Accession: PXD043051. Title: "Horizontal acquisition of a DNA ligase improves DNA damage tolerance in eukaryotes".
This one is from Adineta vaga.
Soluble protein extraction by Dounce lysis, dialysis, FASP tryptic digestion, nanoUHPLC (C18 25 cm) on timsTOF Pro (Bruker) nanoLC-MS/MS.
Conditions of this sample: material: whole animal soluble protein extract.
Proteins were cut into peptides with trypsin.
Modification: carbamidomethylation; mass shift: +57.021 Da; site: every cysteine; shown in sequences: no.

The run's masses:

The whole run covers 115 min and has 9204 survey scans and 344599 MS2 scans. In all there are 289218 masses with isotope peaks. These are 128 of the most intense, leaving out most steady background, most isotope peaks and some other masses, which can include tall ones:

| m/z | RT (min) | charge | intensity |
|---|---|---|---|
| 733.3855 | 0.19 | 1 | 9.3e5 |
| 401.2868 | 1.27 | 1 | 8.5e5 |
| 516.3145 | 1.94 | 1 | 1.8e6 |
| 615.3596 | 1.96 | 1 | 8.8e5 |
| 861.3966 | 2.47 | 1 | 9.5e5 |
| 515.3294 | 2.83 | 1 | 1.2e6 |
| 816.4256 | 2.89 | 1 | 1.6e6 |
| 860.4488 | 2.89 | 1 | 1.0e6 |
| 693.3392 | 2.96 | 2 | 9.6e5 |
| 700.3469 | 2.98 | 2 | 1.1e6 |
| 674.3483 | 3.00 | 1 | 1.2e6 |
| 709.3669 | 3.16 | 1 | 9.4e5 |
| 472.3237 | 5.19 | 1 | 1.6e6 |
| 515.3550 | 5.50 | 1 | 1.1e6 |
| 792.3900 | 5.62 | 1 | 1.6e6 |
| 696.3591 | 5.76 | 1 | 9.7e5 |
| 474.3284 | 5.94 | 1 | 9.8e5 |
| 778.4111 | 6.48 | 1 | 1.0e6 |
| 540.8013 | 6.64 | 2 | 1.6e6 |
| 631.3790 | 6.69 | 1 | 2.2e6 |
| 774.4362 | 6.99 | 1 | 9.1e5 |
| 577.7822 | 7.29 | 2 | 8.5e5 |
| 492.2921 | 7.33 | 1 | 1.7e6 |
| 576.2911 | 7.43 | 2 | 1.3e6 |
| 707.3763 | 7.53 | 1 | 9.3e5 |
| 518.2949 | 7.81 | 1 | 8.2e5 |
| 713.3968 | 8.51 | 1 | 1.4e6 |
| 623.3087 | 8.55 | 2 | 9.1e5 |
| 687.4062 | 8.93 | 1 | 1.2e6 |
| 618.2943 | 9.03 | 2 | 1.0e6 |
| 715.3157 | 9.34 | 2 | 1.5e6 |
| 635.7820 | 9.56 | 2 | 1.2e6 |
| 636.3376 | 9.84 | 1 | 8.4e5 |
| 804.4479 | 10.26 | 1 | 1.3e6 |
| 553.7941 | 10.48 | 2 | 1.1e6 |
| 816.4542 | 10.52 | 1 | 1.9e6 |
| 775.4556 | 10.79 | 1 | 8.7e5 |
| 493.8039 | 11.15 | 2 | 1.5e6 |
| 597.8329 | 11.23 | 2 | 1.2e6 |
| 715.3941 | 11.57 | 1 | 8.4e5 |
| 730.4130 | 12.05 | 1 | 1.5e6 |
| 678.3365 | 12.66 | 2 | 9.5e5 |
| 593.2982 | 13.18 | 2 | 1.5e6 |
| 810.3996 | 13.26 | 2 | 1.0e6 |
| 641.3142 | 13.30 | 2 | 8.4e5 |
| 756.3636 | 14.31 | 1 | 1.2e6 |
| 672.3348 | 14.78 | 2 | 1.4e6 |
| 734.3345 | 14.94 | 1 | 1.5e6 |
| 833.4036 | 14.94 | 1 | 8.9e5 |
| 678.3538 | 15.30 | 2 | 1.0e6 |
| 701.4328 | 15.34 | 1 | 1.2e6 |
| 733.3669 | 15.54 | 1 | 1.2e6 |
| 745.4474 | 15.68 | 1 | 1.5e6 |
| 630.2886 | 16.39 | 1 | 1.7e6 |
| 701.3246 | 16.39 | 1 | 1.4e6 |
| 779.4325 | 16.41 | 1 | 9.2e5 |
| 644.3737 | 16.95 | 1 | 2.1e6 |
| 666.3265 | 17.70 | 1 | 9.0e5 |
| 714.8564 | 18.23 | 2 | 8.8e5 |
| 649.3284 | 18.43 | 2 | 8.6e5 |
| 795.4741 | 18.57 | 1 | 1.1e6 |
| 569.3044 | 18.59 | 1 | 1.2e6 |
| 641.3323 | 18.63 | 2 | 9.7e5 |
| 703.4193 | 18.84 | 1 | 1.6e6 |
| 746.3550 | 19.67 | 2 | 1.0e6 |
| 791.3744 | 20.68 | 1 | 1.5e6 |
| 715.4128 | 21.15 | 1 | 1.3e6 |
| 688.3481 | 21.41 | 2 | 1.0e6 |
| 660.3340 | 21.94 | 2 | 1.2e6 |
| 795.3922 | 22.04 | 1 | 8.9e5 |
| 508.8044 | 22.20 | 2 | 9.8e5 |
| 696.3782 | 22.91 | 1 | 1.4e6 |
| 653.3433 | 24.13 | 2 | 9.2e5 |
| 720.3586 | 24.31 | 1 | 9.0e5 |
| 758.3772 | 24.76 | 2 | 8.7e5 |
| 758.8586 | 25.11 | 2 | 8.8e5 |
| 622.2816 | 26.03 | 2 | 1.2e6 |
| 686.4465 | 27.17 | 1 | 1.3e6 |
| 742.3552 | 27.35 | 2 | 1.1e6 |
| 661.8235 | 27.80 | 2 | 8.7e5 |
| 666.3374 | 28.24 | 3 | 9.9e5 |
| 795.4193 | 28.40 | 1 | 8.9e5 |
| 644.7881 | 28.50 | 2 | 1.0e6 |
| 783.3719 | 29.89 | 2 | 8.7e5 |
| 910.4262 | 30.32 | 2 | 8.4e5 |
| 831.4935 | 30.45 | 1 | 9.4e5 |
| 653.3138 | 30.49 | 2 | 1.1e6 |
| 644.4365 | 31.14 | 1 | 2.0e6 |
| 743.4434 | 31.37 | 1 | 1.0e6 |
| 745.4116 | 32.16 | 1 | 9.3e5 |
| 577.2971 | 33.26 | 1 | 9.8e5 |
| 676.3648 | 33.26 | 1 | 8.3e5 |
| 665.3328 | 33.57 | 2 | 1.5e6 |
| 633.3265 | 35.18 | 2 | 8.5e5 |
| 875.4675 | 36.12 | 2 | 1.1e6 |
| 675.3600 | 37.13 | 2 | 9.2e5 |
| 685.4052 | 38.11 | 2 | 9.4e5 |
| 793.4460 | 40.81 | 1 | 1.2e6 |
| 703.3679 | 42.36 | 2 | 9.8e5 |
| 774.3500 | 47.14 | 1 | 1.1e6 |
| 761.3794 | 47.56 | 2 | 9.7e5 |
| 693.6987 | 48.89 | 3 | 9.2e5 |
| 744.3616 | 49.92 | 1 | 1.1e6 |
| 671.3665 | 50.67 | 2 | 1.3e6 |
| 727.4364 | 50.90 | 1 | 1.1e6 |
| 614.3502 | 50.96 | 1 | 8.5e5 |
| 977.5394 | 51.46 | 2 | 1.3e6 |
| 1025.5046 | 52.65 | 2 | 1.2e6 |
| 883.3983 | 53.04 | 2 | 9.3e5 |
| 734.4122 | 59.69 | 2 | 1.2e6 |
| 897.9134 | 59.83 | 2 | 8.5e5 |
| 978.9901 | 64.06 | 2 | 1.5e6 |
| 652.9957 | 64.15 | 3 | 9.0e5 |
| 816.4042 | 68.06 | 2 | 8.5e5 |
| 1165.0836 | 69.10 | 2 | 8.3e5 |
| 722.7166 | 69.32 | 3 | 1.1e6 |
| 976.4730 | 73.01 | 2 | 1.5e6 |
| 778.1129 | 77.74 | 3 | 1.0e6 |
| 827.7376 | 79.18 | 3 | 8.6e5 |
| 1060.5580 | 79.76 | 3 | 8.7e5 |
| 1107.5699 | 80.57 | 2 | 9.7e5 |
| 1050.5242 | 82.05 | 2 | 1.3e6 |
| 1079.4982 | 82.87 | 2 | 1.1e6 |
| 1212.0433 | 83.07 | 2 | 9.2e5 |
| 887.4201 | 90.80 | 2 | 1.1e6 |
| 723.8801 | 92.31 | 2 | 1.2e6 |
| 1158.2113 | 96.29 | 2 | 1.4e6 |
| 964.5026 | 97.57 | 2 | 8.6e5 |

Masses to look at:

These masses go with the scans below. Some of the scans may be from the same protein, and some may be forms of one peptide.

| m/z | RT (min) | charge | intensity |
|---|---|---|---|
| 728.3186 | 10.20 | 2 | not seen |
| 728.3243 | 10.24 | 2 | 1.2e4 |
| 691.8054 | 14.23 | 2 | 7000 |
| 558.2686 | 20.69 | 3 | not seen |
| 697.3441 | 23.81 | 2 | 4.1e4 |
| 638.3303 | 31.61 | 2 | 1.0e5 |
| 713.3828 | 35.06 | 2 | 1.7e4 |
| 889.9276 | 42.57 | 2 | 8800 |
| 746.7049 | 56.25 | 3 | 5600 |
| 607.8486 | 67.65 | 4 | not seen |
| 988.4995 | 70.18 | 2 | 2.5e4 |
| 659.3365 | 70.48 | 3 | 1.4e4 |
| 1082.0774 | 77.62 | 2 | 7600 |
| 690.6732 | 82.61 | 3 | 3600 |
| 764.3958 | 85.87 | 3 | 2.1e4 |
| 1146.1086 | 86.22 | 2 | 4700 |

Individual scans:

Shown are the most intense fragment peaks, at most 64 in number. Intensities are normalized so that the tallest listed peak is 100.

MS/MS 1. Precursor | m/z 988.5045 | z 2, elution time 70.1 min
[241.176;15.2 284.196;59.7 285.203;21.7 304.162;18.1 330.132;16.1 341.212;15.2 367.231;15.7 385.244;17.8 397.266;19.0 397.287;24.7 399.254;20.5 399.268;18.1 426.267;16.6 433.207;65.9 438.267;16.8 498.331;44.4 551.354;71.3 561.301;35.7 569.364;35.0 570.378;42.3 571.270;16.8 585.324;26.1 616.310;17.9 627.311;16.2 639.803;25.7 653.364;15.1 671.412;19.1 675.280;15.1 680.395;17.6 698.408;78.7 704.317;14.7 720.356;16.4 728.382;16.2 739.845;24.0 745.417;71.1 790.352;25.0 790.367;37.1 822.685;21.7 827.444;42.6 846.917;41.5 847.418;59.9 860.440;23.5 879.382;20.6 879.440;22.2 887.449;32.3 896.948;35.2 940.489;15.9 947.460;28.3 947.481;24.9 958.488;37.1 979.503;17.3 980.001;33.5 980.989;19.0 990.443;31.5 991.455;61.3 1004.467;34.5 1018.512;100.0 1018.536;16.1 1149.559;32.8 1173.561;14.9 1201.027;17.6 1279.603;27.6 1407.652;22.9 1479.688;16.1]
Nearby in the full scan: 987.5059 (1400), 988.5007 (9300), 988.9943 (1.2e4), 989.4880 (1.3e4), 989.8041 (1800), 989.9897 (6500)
Suggested sequence: LAVLTAEEMASDALKEER, 0.99
Protein: Transcription elongation factor (EDS130_LOCUS12090, A0A814CY60, Adineta ricciae)
Fragment matches: 284.20 [b3] | 304.16 [y2] | 330.13 [internal AEE] | 385.24 [internal AVLT] | 397.29 [b4] | 433.21 [y3] | 498.33 [b5] | 551.35 [b6-H2O] | 561.30 [y4] | 569.36 [b6] | 639.80 [y11++] | 680.40 [b7-H2O] | 698.41 [b7] | 704.32 [y12++] | 728.38 [y6-NH3] | 739.85 [y13++] | 745.42 [y6] | 790.37 [y14++] | 827.44 [b8] | 846.92 [y15++] | 847.42 [y15++ iso1] | 860.44 [y7] | 887.45 [y16-H2O++] | 940.49 [b9-H2O] | 947.48 [y8] | 958.49 [b9] | 979.50 [precursor-H2O++] | 980.00 [precursor-NH3++] | 1018.51 [y9] | 1149.56 [y10] | 1407.65 [y12]

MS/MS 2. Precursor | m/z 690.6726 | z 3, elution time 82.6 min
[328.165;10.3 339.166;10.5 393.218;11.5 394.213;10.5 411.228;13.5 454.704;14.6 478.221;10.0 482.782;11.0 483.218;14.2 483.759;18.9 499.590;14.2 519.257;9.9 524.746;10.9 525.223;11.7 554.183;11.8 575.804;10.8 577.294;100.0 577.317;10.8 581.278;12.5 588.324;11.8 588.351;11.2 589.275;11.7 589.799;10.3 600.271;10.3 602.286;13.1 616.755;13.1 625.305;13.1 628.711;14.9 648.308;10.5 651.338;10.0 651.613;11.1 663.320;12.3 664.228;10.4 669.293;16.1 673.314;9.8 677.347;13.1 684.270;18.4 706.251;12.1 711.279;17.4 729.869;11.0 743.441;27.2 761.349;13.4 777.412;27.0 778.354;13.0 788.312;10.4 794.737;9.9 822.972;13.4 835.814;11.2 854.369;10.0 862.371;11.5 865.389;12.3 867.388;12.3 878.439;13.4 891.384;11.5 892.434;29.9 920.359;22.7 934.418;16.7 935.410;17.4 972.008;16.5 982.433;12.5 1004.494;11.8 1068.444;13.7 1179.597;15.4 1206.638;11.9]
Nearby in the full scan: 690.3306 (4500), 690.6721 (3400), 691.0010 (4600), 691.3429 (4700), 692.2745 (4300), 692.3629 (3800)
Suggested sequence: FKENCVSSILDSLIDSSR, 0.90
Protein: Ras-GAP domain-containing protein (XAT740_LOCUS31952, A0A815I2S9, Adineta ricciae)
Fragment matches: 519.26 [b4] | 524.75 [b9-NH3++] | 577.29 [y5] | 589.80 [b10++] | 777.41 [y7] | 778.35 [b6] | 865.39 [b7] | 892.43 [y8] | 934.42 [b8-H2O]

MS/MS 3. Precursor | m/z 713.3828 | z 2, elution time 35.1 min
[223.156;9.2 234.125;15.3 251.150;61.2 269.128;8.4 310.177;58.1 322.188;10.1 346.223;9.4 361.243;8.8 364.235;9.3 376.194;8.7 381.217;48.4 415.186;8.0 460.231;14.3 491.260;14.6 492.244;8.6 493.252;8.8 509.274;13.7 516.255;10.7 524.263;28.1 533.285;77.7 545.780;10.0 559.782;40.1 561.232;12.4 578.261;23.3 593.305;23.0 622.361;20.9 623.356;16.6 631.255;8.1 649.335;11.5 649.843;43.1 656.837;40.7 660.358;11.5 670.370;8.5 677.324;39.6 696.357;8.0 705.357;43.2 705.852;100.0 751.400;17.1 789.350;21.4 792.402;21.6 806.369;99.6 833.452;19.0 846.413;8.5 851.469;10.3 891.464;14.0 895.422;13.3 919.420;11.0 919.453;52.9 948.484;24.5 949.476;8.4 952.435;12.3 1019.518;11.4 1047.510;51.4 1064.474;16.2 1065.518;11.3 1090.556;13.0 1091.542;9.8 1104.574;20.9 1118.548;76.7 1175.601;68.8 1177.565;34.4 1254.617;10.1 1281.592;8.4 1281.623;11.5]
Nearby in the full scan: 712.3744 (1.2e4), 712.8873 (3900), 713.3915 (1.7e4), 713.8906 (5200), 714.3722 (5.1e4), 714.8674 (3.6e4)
Suggested sequence: LHAGVDQACLLTK, 0.99
Protein: Uncharacterized protein (EDS130_LOCUS2308, A0A815CTF7, Adineta ricciae)
Fragment matches: 223.16 [a2] | 251.15 [b2] | 322.19 [b3] | 361.24 [y3] | 524.26 [b10-H2O++] | 593.31 [b6] | 656.84 [y12++] | 792.40 [b8] | 833.45 [y7] | 948.48 [y8] | 952.44 [b9] | 1047.51 [b10-H2O] | 1065.52 [b10] | 1104.57 [y10] | 1175.60 [y11]

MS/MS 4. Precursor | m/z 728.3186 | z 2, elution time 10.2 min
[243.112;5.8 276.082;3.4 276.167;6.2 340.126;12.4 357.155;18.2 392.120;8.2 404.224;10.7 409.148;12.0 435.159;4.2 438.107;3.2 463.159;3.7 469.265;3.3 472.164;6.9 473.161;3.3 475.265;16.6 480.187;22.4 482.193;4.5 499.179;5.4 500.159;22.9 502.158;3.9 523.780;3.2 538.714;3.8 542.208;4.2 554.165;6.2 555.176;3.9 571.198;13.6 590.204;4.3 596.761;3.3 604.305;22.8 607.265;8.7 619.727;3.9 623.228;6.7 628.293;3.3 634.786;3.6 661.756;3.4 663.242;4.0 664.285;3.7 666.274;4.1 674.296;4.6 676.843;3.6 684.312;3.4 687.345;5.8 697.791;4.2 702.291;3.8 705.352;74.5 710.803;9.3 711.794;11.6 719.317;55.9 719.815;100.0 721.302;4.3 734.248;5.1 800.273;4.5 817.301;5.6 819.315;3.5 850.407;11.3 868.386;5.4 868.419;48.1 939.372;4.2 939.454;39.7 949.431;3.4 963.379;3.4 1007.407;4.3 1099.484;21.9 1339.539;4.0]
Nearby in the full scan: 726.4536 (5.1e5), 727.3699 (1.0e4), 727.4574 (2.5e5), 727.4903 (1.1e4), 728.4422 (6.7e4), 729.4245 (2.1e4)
Suggested sequence: QNNCAYTEAQTR, 0.99
Protein: Transcription elongation factor (EDS130_LOCUS12090, A0A814CY60, Adineta ricciae)
Fragment matches: 243.11 [b2] | 276.17 [y2] | 340.13 [b3-NH3] | 357.16 [b3] | 404.22 [y3] | 475.27 [y4] | 499.18 [b4-H2O] | 500.16 [b4-NH3] | 571.20 [b5-NH3] | 604.31 [y5] | 607.27 [y10++] | 664.29 [y11++] | 687.35 [y6-H2O] | 705.35 [y6] | 719.32 [precursor-H2O++] | 719.82 [precursor-NH3++] | 734.25 [b6-NH3] | 850.41 [y7-H2O] | 868.42 [y7] | 939.45 [y8] | 963.38 [b8-H2O] | 1099.48 [y9]

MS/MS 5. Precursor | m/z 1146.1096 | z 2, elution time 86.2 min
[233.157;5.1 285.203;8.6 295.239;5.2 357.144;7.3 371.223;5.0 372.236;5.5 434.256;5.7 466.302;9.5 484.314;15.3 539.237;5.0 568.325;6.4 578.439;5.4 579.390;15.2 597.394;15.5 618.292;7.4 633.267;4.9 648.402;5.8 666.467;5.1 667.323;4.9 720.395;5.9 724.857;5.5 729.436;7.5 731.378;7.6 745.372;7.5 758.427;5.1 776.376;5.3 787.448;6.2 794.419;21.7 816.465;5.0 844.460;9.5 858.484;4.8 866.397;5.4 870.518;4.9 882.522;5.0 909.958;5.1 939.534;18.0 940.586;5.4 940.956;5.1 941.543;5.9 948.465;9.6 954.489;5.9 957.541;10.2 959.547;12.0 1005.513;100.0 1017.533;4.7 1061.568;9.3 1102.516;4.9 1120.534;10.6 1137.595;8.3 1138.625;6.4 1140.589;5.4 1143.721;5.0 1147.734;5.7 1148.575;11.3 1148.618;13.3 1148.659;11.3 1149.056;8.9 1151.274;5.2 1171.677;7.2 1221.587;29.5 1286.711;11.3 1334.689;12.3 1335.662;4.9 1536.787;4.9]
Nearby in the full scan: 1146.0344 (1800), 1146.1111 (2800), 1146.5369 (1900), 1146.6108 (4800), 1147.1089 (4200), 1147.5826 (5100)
Suggested sequence: GLLISLCSLLTDPNPEHGLNK, 0.90
Protein: UBC core domain-containing protein (EDS130_LOCUS27251, A0A814YZP4, Adineta ricciae)
Fragment matches: 466.30 [b5-H2O] | 484.31 [b5] | 568.33 [y5] | 579.39 [b6-H2O] | 597.39 [b6] | 794.42 [y7] | 816.47 [a8] | 844.46 [b8] | 939.53 [b9-H2O] | 957.54 [b9] | 1005.51 [y9] | 1102.52 [y10-H2O] | 1120.53 [y10] | 1137.60 [precursor-NH3++] | 1171.68 [b11] | 1221.59 [y11] | 1286.71 [b12] | 1334.69 [y12]

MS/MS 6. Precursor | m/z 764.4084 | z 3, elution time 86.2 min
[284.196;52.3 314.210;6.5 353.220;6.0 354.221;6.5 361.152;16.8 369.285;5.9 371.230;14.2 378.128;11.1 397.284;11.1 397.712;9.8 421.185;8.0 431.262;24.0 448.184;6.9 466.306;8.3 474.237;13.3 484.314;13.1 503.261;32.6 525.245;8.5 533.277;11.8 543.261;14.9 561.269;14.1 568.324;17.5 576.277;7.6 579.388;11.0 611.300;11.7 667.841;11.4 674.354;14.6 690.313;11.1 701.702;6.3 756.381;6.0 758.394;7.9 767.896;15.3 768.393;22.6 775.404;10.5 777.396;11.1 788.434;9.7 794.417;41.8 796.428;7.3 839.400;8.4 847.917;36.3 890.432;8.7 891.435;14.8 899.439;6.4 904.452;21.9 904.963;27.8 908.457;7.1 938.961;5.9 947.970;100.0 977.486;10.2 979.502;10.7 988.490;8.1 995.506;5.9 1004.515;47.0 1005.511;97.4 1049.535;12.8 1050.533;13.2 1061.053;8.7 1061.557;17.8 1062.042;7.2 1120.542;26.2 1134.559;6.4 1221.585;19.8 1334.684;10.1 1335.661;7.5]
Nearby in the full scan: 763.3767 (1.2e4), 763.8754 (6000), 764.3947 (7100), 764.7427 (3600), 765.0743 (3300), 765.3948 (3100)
Same neutral mass as scan 5, in a different charge state and at about the same time. Shared peaks include scan 5's b5, y5, y7, y9, y10, y11 and y12.
Suggested sequence: GLLISLCSLLTDPNPEHGLNK, 0.99
Protein: UBC core domain-containing protein (EDS130_LOCUS27251, A0A814YZP4, Adineta ricciae)
Fragment matches: 284.20 [b3] | 314.21 [internal LIS] | 361.15 [internal SLC] | 369.29 [a4] | 397.28 [b4] | 397.71 [y7++] | 421.19 [internal PEHG] | 431.26 [y4] | 448.18 [internal SLCS] | 466.31 [b5-H2O] | 474.24 [internal ISLC] | 484.31 [b5] | 503.26 [y9++] | 568.32 [y5] | 579.39 [b6-H2O] | 611.30 [y11++] | 667.84 [y12++] | 758.39 [precursor-H2O+++] | 767.90 [y14++] | 768.39 [y14++ iso1] | 777.40 [y7-NH3] | 794.42 [y7] | 839.40 [y15-NH3++] | 847.92 [y15++] | 891.44 [y8-NH3] | 904.45 [y16++] | 908.46 [y8] | 938.96 [y17-H2O++] | 947.97 [y17++] | 988.49 [y9-NH3] | 995.51 [y18-H2O++] | 1004.52 [y18++] | 1005.51 [y9] | 1061.05 [y19++] | 1061.56 [y19++ iso1] | 1120.54 [y10] | 1221.59 [y11] | 1334.68 [y12]

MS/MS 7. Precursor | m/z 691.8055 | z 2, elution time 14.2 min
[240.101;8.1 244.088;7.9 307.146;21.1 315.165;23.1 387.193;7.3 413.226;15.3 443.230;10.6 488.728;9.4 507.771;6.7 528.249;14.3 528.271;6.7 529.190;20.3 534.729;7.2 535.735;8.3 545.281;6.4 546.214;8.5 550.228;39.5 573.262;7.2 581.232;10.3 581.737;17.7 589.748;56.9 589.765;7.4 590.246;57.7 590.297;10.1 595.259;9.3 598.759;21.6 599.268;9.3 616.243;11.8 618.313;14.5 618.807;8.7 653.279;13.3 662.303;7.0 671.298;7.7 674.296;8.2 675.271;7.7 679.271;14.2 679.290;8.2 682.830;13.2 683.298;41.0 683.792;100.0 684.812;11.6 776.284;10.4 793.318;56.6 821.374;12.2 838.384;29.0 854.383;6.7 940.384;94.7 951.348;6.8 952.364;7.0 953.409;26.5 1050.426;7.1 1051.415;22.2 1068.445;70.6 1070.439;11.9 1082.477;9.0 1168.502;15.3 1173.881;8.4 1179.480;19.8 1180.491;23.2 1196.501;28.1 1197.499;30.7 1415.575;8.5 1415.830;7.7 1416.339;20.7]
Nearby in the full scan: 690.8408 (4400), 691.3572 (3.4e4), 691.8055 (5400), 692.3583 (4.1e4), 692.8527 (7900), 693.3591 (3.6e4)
Suggested sequence: SVQQFNENECK, 0.99
Protein: Ras-GAP domain-containing protein (XAT740_LOCUS31952, A0A815I2S9, Adineta ricciae)
Fragment matches: 307.15 [y2] | 315.17 [b3] | 443.23 [b4] | 534.73 [y8++] | 550.23 [y4] | 573.26 [b5-NH3] | 589.75 [y9-H2O++] | 590.25 [y9-NH3++] | 590.30 [b5] | 598.76 [y9++] | 679.27 [y5] | 683.30 [precursor-NH3++] | 776.28 [y6-NH3] | 793.32 [y6] | 940.38 [y7] | 1050.43 [y8-H2O] | 1051.42 [y8-NH3] | 1068.45 [y8] | 1179.48 [y9-NH3] | 1180.49 [y9-NH3 iso1] | 1196.50 [y9] | 1197.50 [y9 iso1]

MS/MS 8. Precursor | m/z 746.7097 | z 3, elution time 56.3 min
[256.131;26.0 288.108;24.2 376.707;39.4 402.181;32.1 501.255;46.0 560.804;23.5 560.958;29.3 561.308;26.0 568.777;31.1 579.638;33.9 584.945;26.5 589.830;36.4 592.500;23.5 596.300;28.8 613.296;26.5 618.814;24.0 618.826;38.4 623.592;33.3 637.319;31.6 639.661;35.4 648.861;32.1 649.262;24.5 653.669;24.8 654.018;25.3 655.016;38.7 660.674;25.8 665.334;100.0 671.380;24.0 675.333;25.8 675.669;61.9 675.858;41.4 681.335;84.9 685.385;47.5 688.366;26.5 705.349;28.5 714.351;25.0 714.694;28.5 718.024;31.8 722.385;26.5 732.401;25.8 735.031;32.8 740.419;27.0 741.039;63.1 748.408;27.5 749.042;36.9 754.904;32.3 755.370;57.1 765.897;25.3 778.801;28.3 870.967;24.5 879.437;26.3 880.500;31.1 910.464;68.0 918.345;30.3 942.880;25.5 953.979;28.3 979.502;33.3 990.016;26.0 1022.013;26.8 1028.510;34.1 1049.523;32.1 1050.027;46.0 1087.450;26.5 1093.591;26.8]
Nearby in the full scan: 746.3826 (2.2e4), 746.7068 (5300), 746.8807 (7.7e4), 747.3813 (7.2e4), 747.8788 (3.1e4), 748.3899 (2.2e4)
Suggested sequence: no confident match

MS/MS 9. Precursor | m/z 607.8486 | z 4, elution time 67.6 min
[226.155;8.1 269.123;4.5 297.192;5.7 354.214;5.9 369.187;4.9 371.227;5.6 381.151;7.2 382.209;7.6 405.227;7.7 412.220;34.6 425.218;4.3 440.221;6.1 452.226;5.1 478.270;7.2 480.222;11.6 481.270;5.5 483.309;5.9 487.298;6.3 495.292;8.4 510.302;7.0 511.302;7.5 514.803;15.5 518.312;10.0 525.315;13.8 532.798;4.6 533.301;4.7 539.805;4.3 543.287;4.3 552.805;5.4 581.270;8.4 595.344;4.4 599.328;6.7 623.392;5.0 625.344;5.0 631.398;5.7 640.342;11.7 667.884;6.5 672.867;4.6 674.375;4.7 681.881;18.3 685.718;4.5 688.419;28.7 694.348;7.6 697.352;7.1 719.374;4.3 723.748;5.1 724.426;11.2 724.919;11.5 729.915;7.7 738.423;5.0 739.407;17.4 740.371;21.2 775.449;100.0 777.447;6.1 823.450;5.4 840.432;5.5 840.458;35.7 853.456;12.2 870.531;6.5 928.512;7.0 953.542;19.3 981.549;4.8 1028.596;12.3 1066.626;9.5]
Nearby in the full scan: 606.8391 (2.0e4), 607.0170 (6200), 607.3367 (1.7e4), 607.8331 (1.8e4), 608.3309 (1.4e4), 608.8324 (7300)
Suggested sequence: FIIHNDIKPGNLLITVDHQLK, 0.99
Protein: non-specific serine/threonine protein kinase (EDS130_LOCUS15433, A0A815GHJ2, Adineta ricciae)
Fragment matches: 269.12 [internal PGN] | 371.23 [y3-NH3] | 381.15 [internal DHQ] | 382.21 [internal PGNL] | 412.22 [y7-NH3++] | 480.22 [internal IHND] | 483.31 [a4] | 495.29 [internal PGNLL] | 511.30 [b4] | 525.32 [y4] | 539.81 [b9++] | 625.34 [b5] | 640.34 [y5] | 681.88 [b12++] | 685.72 [y18+++] | 729.92 [b13-NH3++] | 738.42 [b13++] | 739.41 [y6] | 740.37 [b6] | 840.46 [y7] | 853.46 [b7] | 953.54 [y8] | 981.55 [b8] | 1066.63 [y9]

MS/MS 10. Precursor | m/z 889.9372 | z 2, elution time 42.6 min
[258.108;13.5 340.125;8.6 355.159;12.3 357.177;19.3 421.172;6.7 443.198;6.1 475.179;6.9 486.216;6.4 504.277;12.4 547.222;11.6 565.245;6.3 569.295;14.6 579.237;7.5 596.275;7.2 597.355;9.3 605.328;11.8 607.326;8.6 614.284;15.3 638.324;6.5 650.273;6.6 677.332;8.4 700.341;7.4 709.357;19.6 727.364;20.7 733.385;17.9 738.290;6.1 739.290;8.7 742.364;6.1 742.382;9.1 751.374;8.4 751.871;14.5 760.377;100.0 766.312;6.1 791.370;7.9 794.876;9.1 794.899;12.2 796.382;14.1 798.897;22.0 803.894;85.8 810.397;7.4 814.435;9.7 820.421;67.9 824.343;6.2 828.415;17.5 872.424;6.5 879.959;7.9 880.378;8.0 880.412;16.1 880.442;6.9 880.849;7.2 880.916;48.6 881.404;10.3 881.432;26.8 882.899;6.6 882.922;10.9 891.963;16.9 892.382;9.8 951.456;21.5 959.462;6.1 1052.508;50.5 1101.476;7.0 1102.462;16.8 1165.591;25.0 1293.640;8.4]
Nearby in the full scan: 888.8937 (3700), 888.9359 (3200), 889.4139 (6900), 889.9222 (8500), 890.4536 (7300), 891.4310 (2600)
Suggested sequence: TASPEQLTMSQTSIER, 0.99
Protein: Ras-GAP domain-containing protein (XAT740_LOCUS31952, A0A815I2S9, Adineta ricciae)
Fragment matches: 258.11 [internal EQ] | 355.16 [internal PEQ] | 357.18 [b4] | 486.22 [b5] | 504.28 [y4] | 569.30 [internal PEQLT] | 596.28 [b6-H2O] | 605.33 [y5] | 614.28 [b6] | 638.32 [y11-H2O++] | 709.36 [b7-H2O] | 727.36 [b7] | 733.39 [y6] | 751.37 [y13-H2O++] | 751.87 [y13-NH3++] | 760.38 [y13++] | 794.88 [y14-H2O++] | 803.89 [y14++] | 810.40 [b8-H2O] | 820.42 [y7] | 828.42 [b8] | 881.43 [precursor-NH3++] | 951.46 [y8] | 959.46 [b9] | 1052.51 [y9] | 1165.59 [y10] | 1293.64 [y11]

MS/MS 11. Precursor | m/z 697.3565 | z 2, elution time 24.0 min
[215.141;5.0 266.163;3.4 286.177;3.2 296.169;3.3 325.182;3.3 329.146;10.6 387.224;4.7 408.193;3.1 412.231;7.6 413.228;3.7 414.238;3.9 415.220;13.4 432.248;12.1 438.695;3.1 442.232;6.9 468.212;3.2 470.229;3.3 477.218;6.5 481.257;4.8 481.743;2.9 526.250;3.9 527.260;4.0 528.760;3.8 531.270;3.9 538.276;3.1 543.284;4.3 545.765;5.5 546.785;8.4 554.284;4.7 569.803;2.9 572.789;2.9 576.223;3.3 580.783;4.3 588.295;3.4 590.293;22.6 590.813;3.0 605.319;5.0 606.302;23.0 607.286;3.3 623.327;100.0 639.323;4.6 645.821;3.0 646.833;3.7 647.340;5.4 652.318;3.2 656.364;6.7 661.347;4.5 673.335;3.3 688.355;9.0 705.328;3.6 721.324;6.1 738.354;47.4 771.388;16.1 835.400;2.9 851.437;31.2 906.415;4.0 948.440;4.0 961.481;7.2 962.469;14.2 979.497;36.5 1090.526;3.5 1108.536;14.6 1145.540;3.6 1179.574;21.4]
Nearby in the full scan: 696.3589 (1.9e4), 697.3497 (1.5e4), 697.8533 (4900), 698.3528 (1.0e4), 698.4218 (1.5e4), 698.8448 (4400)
Suggested sequence: TLAEQLDPNHQK, 0.99
Protein: Ras-GAP domain-containing protein (XAT740_LOCUS31952, A0A815I2S9, Adineta ricciae)
Fragment matches: 215.14 [b2] | 286.18 [b3] | 329.15 [internal AEQ] | 387.22 [a4] | 412.23 [y3] | 415.22 [b4] | 442.23 [internal LAEQ] | 477.22 [internal PNHQ] | 481.74 [y8-NH3++] | 526.25 [b5-NH3] | 543.28 [b5] | 545.77 [y9-H2O++] | 590.29 [y10++] | 606.30 [y5-NH3] | 623.33 [y5] | 646.83 [y11++] | 647.34 [y11++ iso1] | 656.36 [b6] | 688.36 [precursor-H2O++] | 721.32 [y6-NH3] | 738.35 [y6] | 771.39 [b7] | 851.44 [y7] | 961.48 [y8-H2O] | 962.47 [y8-NH3] | 979.50 [y8] | 1090.53 [y9-H2O] | 1108.54 [y9] | 1179.57 [y10]

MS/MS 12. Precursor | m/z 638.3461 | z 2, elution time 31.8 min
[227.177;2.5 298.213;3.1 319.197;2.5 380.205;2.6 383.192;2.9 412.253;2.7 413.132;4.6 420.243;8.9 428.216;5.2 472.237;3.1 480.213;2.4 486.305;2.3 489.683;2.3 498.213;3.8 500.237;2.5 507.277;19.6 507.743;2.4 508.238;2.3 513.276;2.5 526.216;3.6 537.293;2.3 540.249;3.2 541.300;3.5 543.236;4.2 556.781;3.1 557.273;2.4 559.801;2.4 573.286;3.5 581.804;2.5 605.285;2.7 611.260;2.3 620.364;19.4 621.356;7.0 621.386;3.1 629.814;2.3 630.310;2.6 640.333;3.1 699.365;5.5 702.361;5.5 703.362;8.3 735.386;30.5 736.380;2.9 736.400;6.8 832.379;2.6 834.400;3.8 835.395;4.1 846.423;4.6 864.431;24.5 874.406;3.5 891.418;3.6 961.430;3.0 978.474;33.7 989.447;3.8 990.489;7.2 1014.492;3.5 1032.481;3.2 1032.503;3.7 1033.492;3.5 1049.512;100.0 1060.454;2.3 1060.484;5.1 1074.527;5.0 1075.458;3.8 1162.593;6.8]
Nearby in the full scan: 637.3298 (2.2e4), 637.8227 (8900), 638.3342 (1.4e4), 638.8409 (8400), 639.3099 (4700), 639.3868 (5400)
Suggested sequence: LIANEDLSTTAK, 0.99
Protein: Transcription elongation factor (EDS130_LOCUS12090, A0A814CY60, Adineta ricciae)
Fragment matches: 227.18 [b2] | 298.21 [b3] | 319.20 [y3] | 412.25 [b4] | 420.24 [y4] | 428.22 [internal IANE] | 507.28 [y5] | 541.30 [b5] | 573.29 [y11-NH3++] | 581.80 [y11++] | 620.36 [y6] | 735.39 [y7] | 846.42 [y8-H2O] | 864.43 [y8] | 978.47 [y9] | 1032.48 [y10-NH3] | 1033.49 [y10-NH3 iso1] | 1049.51 [y10] | 1162.59 [y11]

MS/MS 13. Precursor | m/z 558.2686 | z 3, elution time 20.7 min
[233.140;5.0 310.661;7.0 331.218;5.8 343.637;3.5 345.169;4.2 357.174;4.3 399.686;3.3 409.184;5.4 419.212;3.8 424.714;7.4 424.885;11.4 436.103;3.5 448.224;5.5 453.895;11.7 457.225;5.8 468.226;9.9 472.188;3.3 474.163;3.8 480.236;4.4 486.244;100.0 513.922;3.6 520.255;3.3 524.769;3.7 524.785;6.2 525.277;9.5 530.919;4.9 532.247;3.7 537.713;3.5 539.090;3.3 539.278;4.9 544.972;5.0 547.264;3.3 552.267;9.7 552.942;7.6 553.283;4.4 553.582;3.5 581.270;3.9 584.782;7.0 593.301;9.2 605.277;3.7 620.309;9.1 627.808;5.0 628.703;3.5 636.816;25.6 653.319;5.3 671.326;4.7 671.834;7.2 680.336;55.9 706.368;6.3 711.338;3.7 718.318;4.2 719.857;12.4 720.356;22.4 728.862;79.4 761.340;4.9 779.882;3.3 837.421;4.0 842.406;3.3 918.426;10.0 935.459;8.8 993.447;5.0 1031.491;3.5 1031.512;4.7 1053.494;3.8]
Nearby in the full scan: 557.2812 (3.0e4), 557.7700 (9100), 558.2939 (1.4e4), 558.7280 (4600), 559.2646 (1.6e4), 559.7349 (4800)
Suggested sequence: DTPSSHISLDSSDRR, 0.99
Protein: Ras-GAP domain-containing protein (XAT740_LOCUS31952, A0A815I2S9, Adineta ricciae)
Fragment matches: 310.66 [y5++] | 331.22 [y2] | 409.18 [internal PSSH] | 424.71 [y7++] | 468.23 [y8++] | 486.24 [y13+++] | 524.77 [y9++] | 552.27 [precursor-H2O+++] | 584.78 [y10-NH3++] | 593.30 [y10++] | 605.28 [b12-H2O++] | 620.31 [y5] | 627.81 [y11-H2O++] | 636.82 [y11++] | 671.33 [y12-H2O++] | 671.83 [y12-NH3++] | 680.34 [y12++] | 718.32 [y6-NH3] | 719.86 [y13-H2O++] | 720.36 [y13-NH3++] | 728.86 [y13++] | 918.43 [y8-NH3] | 935.46 [y8] | 1031.51 [y9-NH3] | 1053.49 [b10]

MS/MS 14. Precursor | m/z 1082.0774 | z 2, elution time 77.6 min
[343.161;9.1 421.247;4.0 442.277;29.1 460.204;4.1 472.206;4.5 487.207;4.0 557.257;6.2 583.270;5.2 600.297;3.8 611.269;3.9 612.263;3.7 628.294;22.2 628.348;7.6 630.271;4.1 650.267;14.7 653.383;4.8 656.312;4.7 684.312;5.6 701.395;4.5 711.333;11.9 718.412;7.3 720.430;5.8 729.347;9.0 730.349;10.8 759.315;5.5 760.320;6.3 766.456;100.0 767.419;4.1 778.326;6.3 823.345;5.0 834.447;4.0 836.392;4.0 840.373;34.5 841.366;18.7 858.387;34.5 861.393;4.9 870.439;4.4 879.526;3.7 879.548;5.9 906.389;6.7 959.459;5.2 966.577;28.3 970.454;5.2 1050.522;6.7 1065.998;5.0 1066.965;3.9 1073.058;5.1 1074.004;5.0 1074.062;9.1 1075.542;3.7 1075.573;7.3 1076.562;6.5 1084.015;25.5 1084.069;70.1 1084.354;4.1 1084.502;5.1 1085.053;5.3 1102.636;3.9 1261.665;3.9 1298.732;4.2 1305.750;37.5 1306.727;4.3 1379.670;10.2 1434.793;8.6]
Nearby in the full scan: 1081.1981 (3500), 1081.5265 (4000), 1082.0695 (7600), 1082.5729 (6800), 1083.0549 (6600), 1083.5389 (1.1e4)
Suggested sequence: no reliable match

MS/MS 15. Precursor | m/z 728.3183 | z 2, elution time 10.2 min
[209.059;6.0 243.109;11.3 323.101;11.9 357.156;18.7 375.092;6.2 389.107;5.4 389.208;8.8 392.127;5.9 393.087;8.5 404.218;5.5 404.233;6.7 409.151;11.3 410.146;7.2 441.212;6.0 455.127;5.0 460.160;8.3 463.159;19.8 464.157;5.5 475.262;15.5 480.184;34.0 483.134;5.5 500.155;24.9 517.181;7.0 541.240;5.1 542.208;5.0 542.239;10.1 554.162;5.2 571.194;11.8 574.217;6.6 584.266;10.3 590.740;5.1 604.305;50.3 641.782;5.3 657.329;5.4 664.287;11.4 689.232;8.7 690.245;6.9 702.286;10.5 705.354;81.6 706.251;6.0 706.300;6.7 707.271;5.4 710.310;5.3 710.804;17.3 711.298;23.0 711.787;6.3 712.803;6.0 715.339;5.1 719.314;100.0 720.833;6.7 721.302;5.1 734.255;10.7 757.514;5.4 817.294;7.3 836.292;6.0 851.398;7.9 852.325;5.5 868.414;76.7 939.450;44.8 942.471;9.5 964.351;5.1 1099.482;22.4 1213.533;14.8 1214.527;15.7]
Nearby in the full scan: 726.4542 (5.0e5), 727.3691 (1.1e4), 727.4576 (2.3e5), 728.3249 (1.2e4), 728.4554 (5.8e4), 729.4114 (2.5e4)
Same precursor as scan 4 and at about the same time. Recurring here: scan 4's y3, y4, y5, y6, y7, y8, y9 and y11++.
Suggested sequence: QNNCAYTEAQTR, 0.99
Protein: Transcription elongation factor (EDS130_LOCUS12090, A0A814CY60, Adineta ricciae)
Fragment matches: 243.11 [b2] | 357.16 [b3] | 404.22 [y3] | 460.16 [internal NNCA] | 475.26 [y4] | 500.16 [b4-NH3] | 517.18 [b4] | 541.24 [y9-H2O++] | 571.19 [b5-NH3] | 604.31 [y5] | 664.29 [y11++] | 705.35 [y6] | 719.31 [precursor-H2O++] | 734.26 [b6-NH3] | 851.40 [y7-NH3] | 852.33 [b7] | 868.41 [y7] | 939.45 [y8] | 964.35 [b8-NH3] | 1099.48 [y9] | 1213.53 [y10] | 1214.53 [y10 iso1]

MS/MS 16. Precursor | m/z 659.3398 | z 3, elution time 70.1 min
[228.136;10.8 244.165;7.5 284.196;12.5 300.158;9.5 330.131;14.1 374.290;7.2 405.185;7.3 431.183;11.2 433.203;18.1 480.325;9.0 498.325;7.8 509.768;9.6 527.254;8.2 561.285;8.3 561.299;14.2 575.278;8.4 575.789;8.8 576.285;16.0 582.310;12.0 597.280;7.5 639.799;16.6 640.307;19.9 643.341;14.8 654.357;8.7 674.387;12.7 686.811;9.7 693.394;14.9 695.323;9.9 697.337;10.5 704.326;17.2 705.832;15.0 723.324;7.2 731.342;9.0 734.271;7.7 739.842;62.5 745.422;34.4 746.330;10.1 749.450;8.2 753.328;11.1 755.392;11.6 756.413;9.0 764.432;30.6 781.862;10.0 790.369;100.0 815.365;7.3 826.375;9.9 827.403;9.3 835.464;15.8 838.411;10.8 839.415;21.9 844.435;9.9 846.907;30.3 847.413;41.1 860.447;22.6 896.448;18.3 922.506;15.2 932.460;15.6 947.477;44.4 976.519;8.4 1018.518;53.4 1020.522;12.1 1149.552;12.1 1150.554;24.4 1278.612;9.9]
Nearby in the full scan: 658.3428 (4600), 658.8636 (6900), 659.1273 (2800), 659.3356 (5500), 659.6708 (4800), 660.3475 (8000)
The same neutral mass as scan 1, at another charge and at about the same time. The peaks in common include scan 1's y8, y9, y10, y11++, y12++, y13++, y14++ and y15++.
Suggested sequence: LAVLTAEEMASDALKEER, 0.99
Protein: Transcription elongation factor (EDS130_LOCUS12090, A0A814CY60, Adineta ricciae)
Fragment matches: 284.20 [b3] | 330.13 [internal AEE] | 433.20 [y3] | 480.33 [b5-H2O] | 498.33 [b5] | 509.77 [y9++] | 561.30 [y4] | 575.28 [y10++] | 639.80 [y11++] | 674.39 [y5] | 695.32 [y12-H2O++] | 704.33 [y12++] | 731.34 [y13-NH3++] | 739.84 [y13++] | 745.42 [y6] | 781.86 [y14-NH3++] | 790.37 [y14++] | 838.41 [y15-NH3++] | 846.91 [y15++] | 847.41 [y15++ iso1] | 860.45 [y7] | 896.45 [y16++] | 947.48 [y8] | 1018.52 [y9] | 1149.55 [y10] | 1278.61 [y11]

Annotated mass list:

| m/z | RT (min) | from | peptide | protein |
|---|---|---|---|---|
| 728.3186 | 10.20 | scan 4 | QNNCAYTEAQTR | Transcription elongation factor (A0A814CY60) |
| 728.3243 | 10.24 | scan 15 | QNNCAYTEAQTR | Transcription elongation factor (A0A814CY60) |
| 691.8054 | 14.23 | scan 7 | SVQQFNENECK | Ras-GAP domain-containing protein (A0A815I2S9) |
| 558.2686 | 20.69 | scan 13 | DTPSSHISLDSSDRR | Ras-GAP domain-containing protein (A0A815I2S9) |
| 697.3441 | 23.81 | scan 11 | TLAEQLDPNHQK | Ras-GAP domain-containing protein (A0A815I2S9) |
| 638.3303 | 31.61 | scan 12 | LIANEDLSTTAK | Transcription elongation factor (A0A814CY60) |
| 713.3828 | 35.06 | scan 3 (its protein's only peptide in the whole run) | LHAGVDQACLLTK | Uncharacterized protein (A0A815CTF7) (rests on one peptide) |
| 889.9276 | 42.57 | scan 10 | TASPEQLTMSQTSIER | Ras-GAP domain-containing protein (A0A815I2S9) |
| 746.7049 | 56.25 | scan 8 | unknown | - |
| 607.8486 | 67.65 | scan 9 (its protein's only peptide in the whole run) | FIIHNDIKPGNLLITVDHQLK | non-specific serine/threonine protein kinase (A0A815GHJ2) (rests on one peptide) |
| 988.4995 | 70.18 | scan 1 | LAVLTAEEMASDALKEER | Transcription elongation factor (A0A814CY60) |
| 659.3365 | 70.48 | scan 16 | LAVLTAEEMASDALKEER | Transcription elongation factor (A0A814CY60) |
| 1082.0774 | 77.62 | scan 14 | unknown | - |
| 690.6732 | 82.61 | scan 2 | FKENCVSSILDSLIDSSR | Ras-GAP domain-containing protein (A0A815I2S9) |
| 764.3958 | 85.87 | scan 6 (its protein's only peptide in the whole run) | GLLISLCSLLTDPNPEHGLNK | UBC core domain-containing protein (A0A814YZP4) (rests on one peptide) |
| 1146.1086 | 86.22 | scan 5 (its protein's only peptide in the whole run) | GLLISLCSLLTDPNPEHGLNK | UBC core domain-containing protein (A0A814YZP4) (rests on one peptide) |

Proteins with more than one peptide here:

- Scans 1, 4, 12, 15 and 16: 3 peptides of Transcription elongation factor (EDS130_LOCUS12090, A0A814CY60, Adineta ricciae). These scans cover residues 96-107, 259-276 and 307-318 of its 339 residues.
- Scans 2, 7, 10, 11 and 13: 5 peptides of Ras-GAP domain-containing protein (XAT740_LOCUS31952, A0A815I2S9, Adineta ricciae). These scans cover residues 373-390, 627-641, 1146-1156, 1263-1278 and 1309-1320 of its 1325 residues.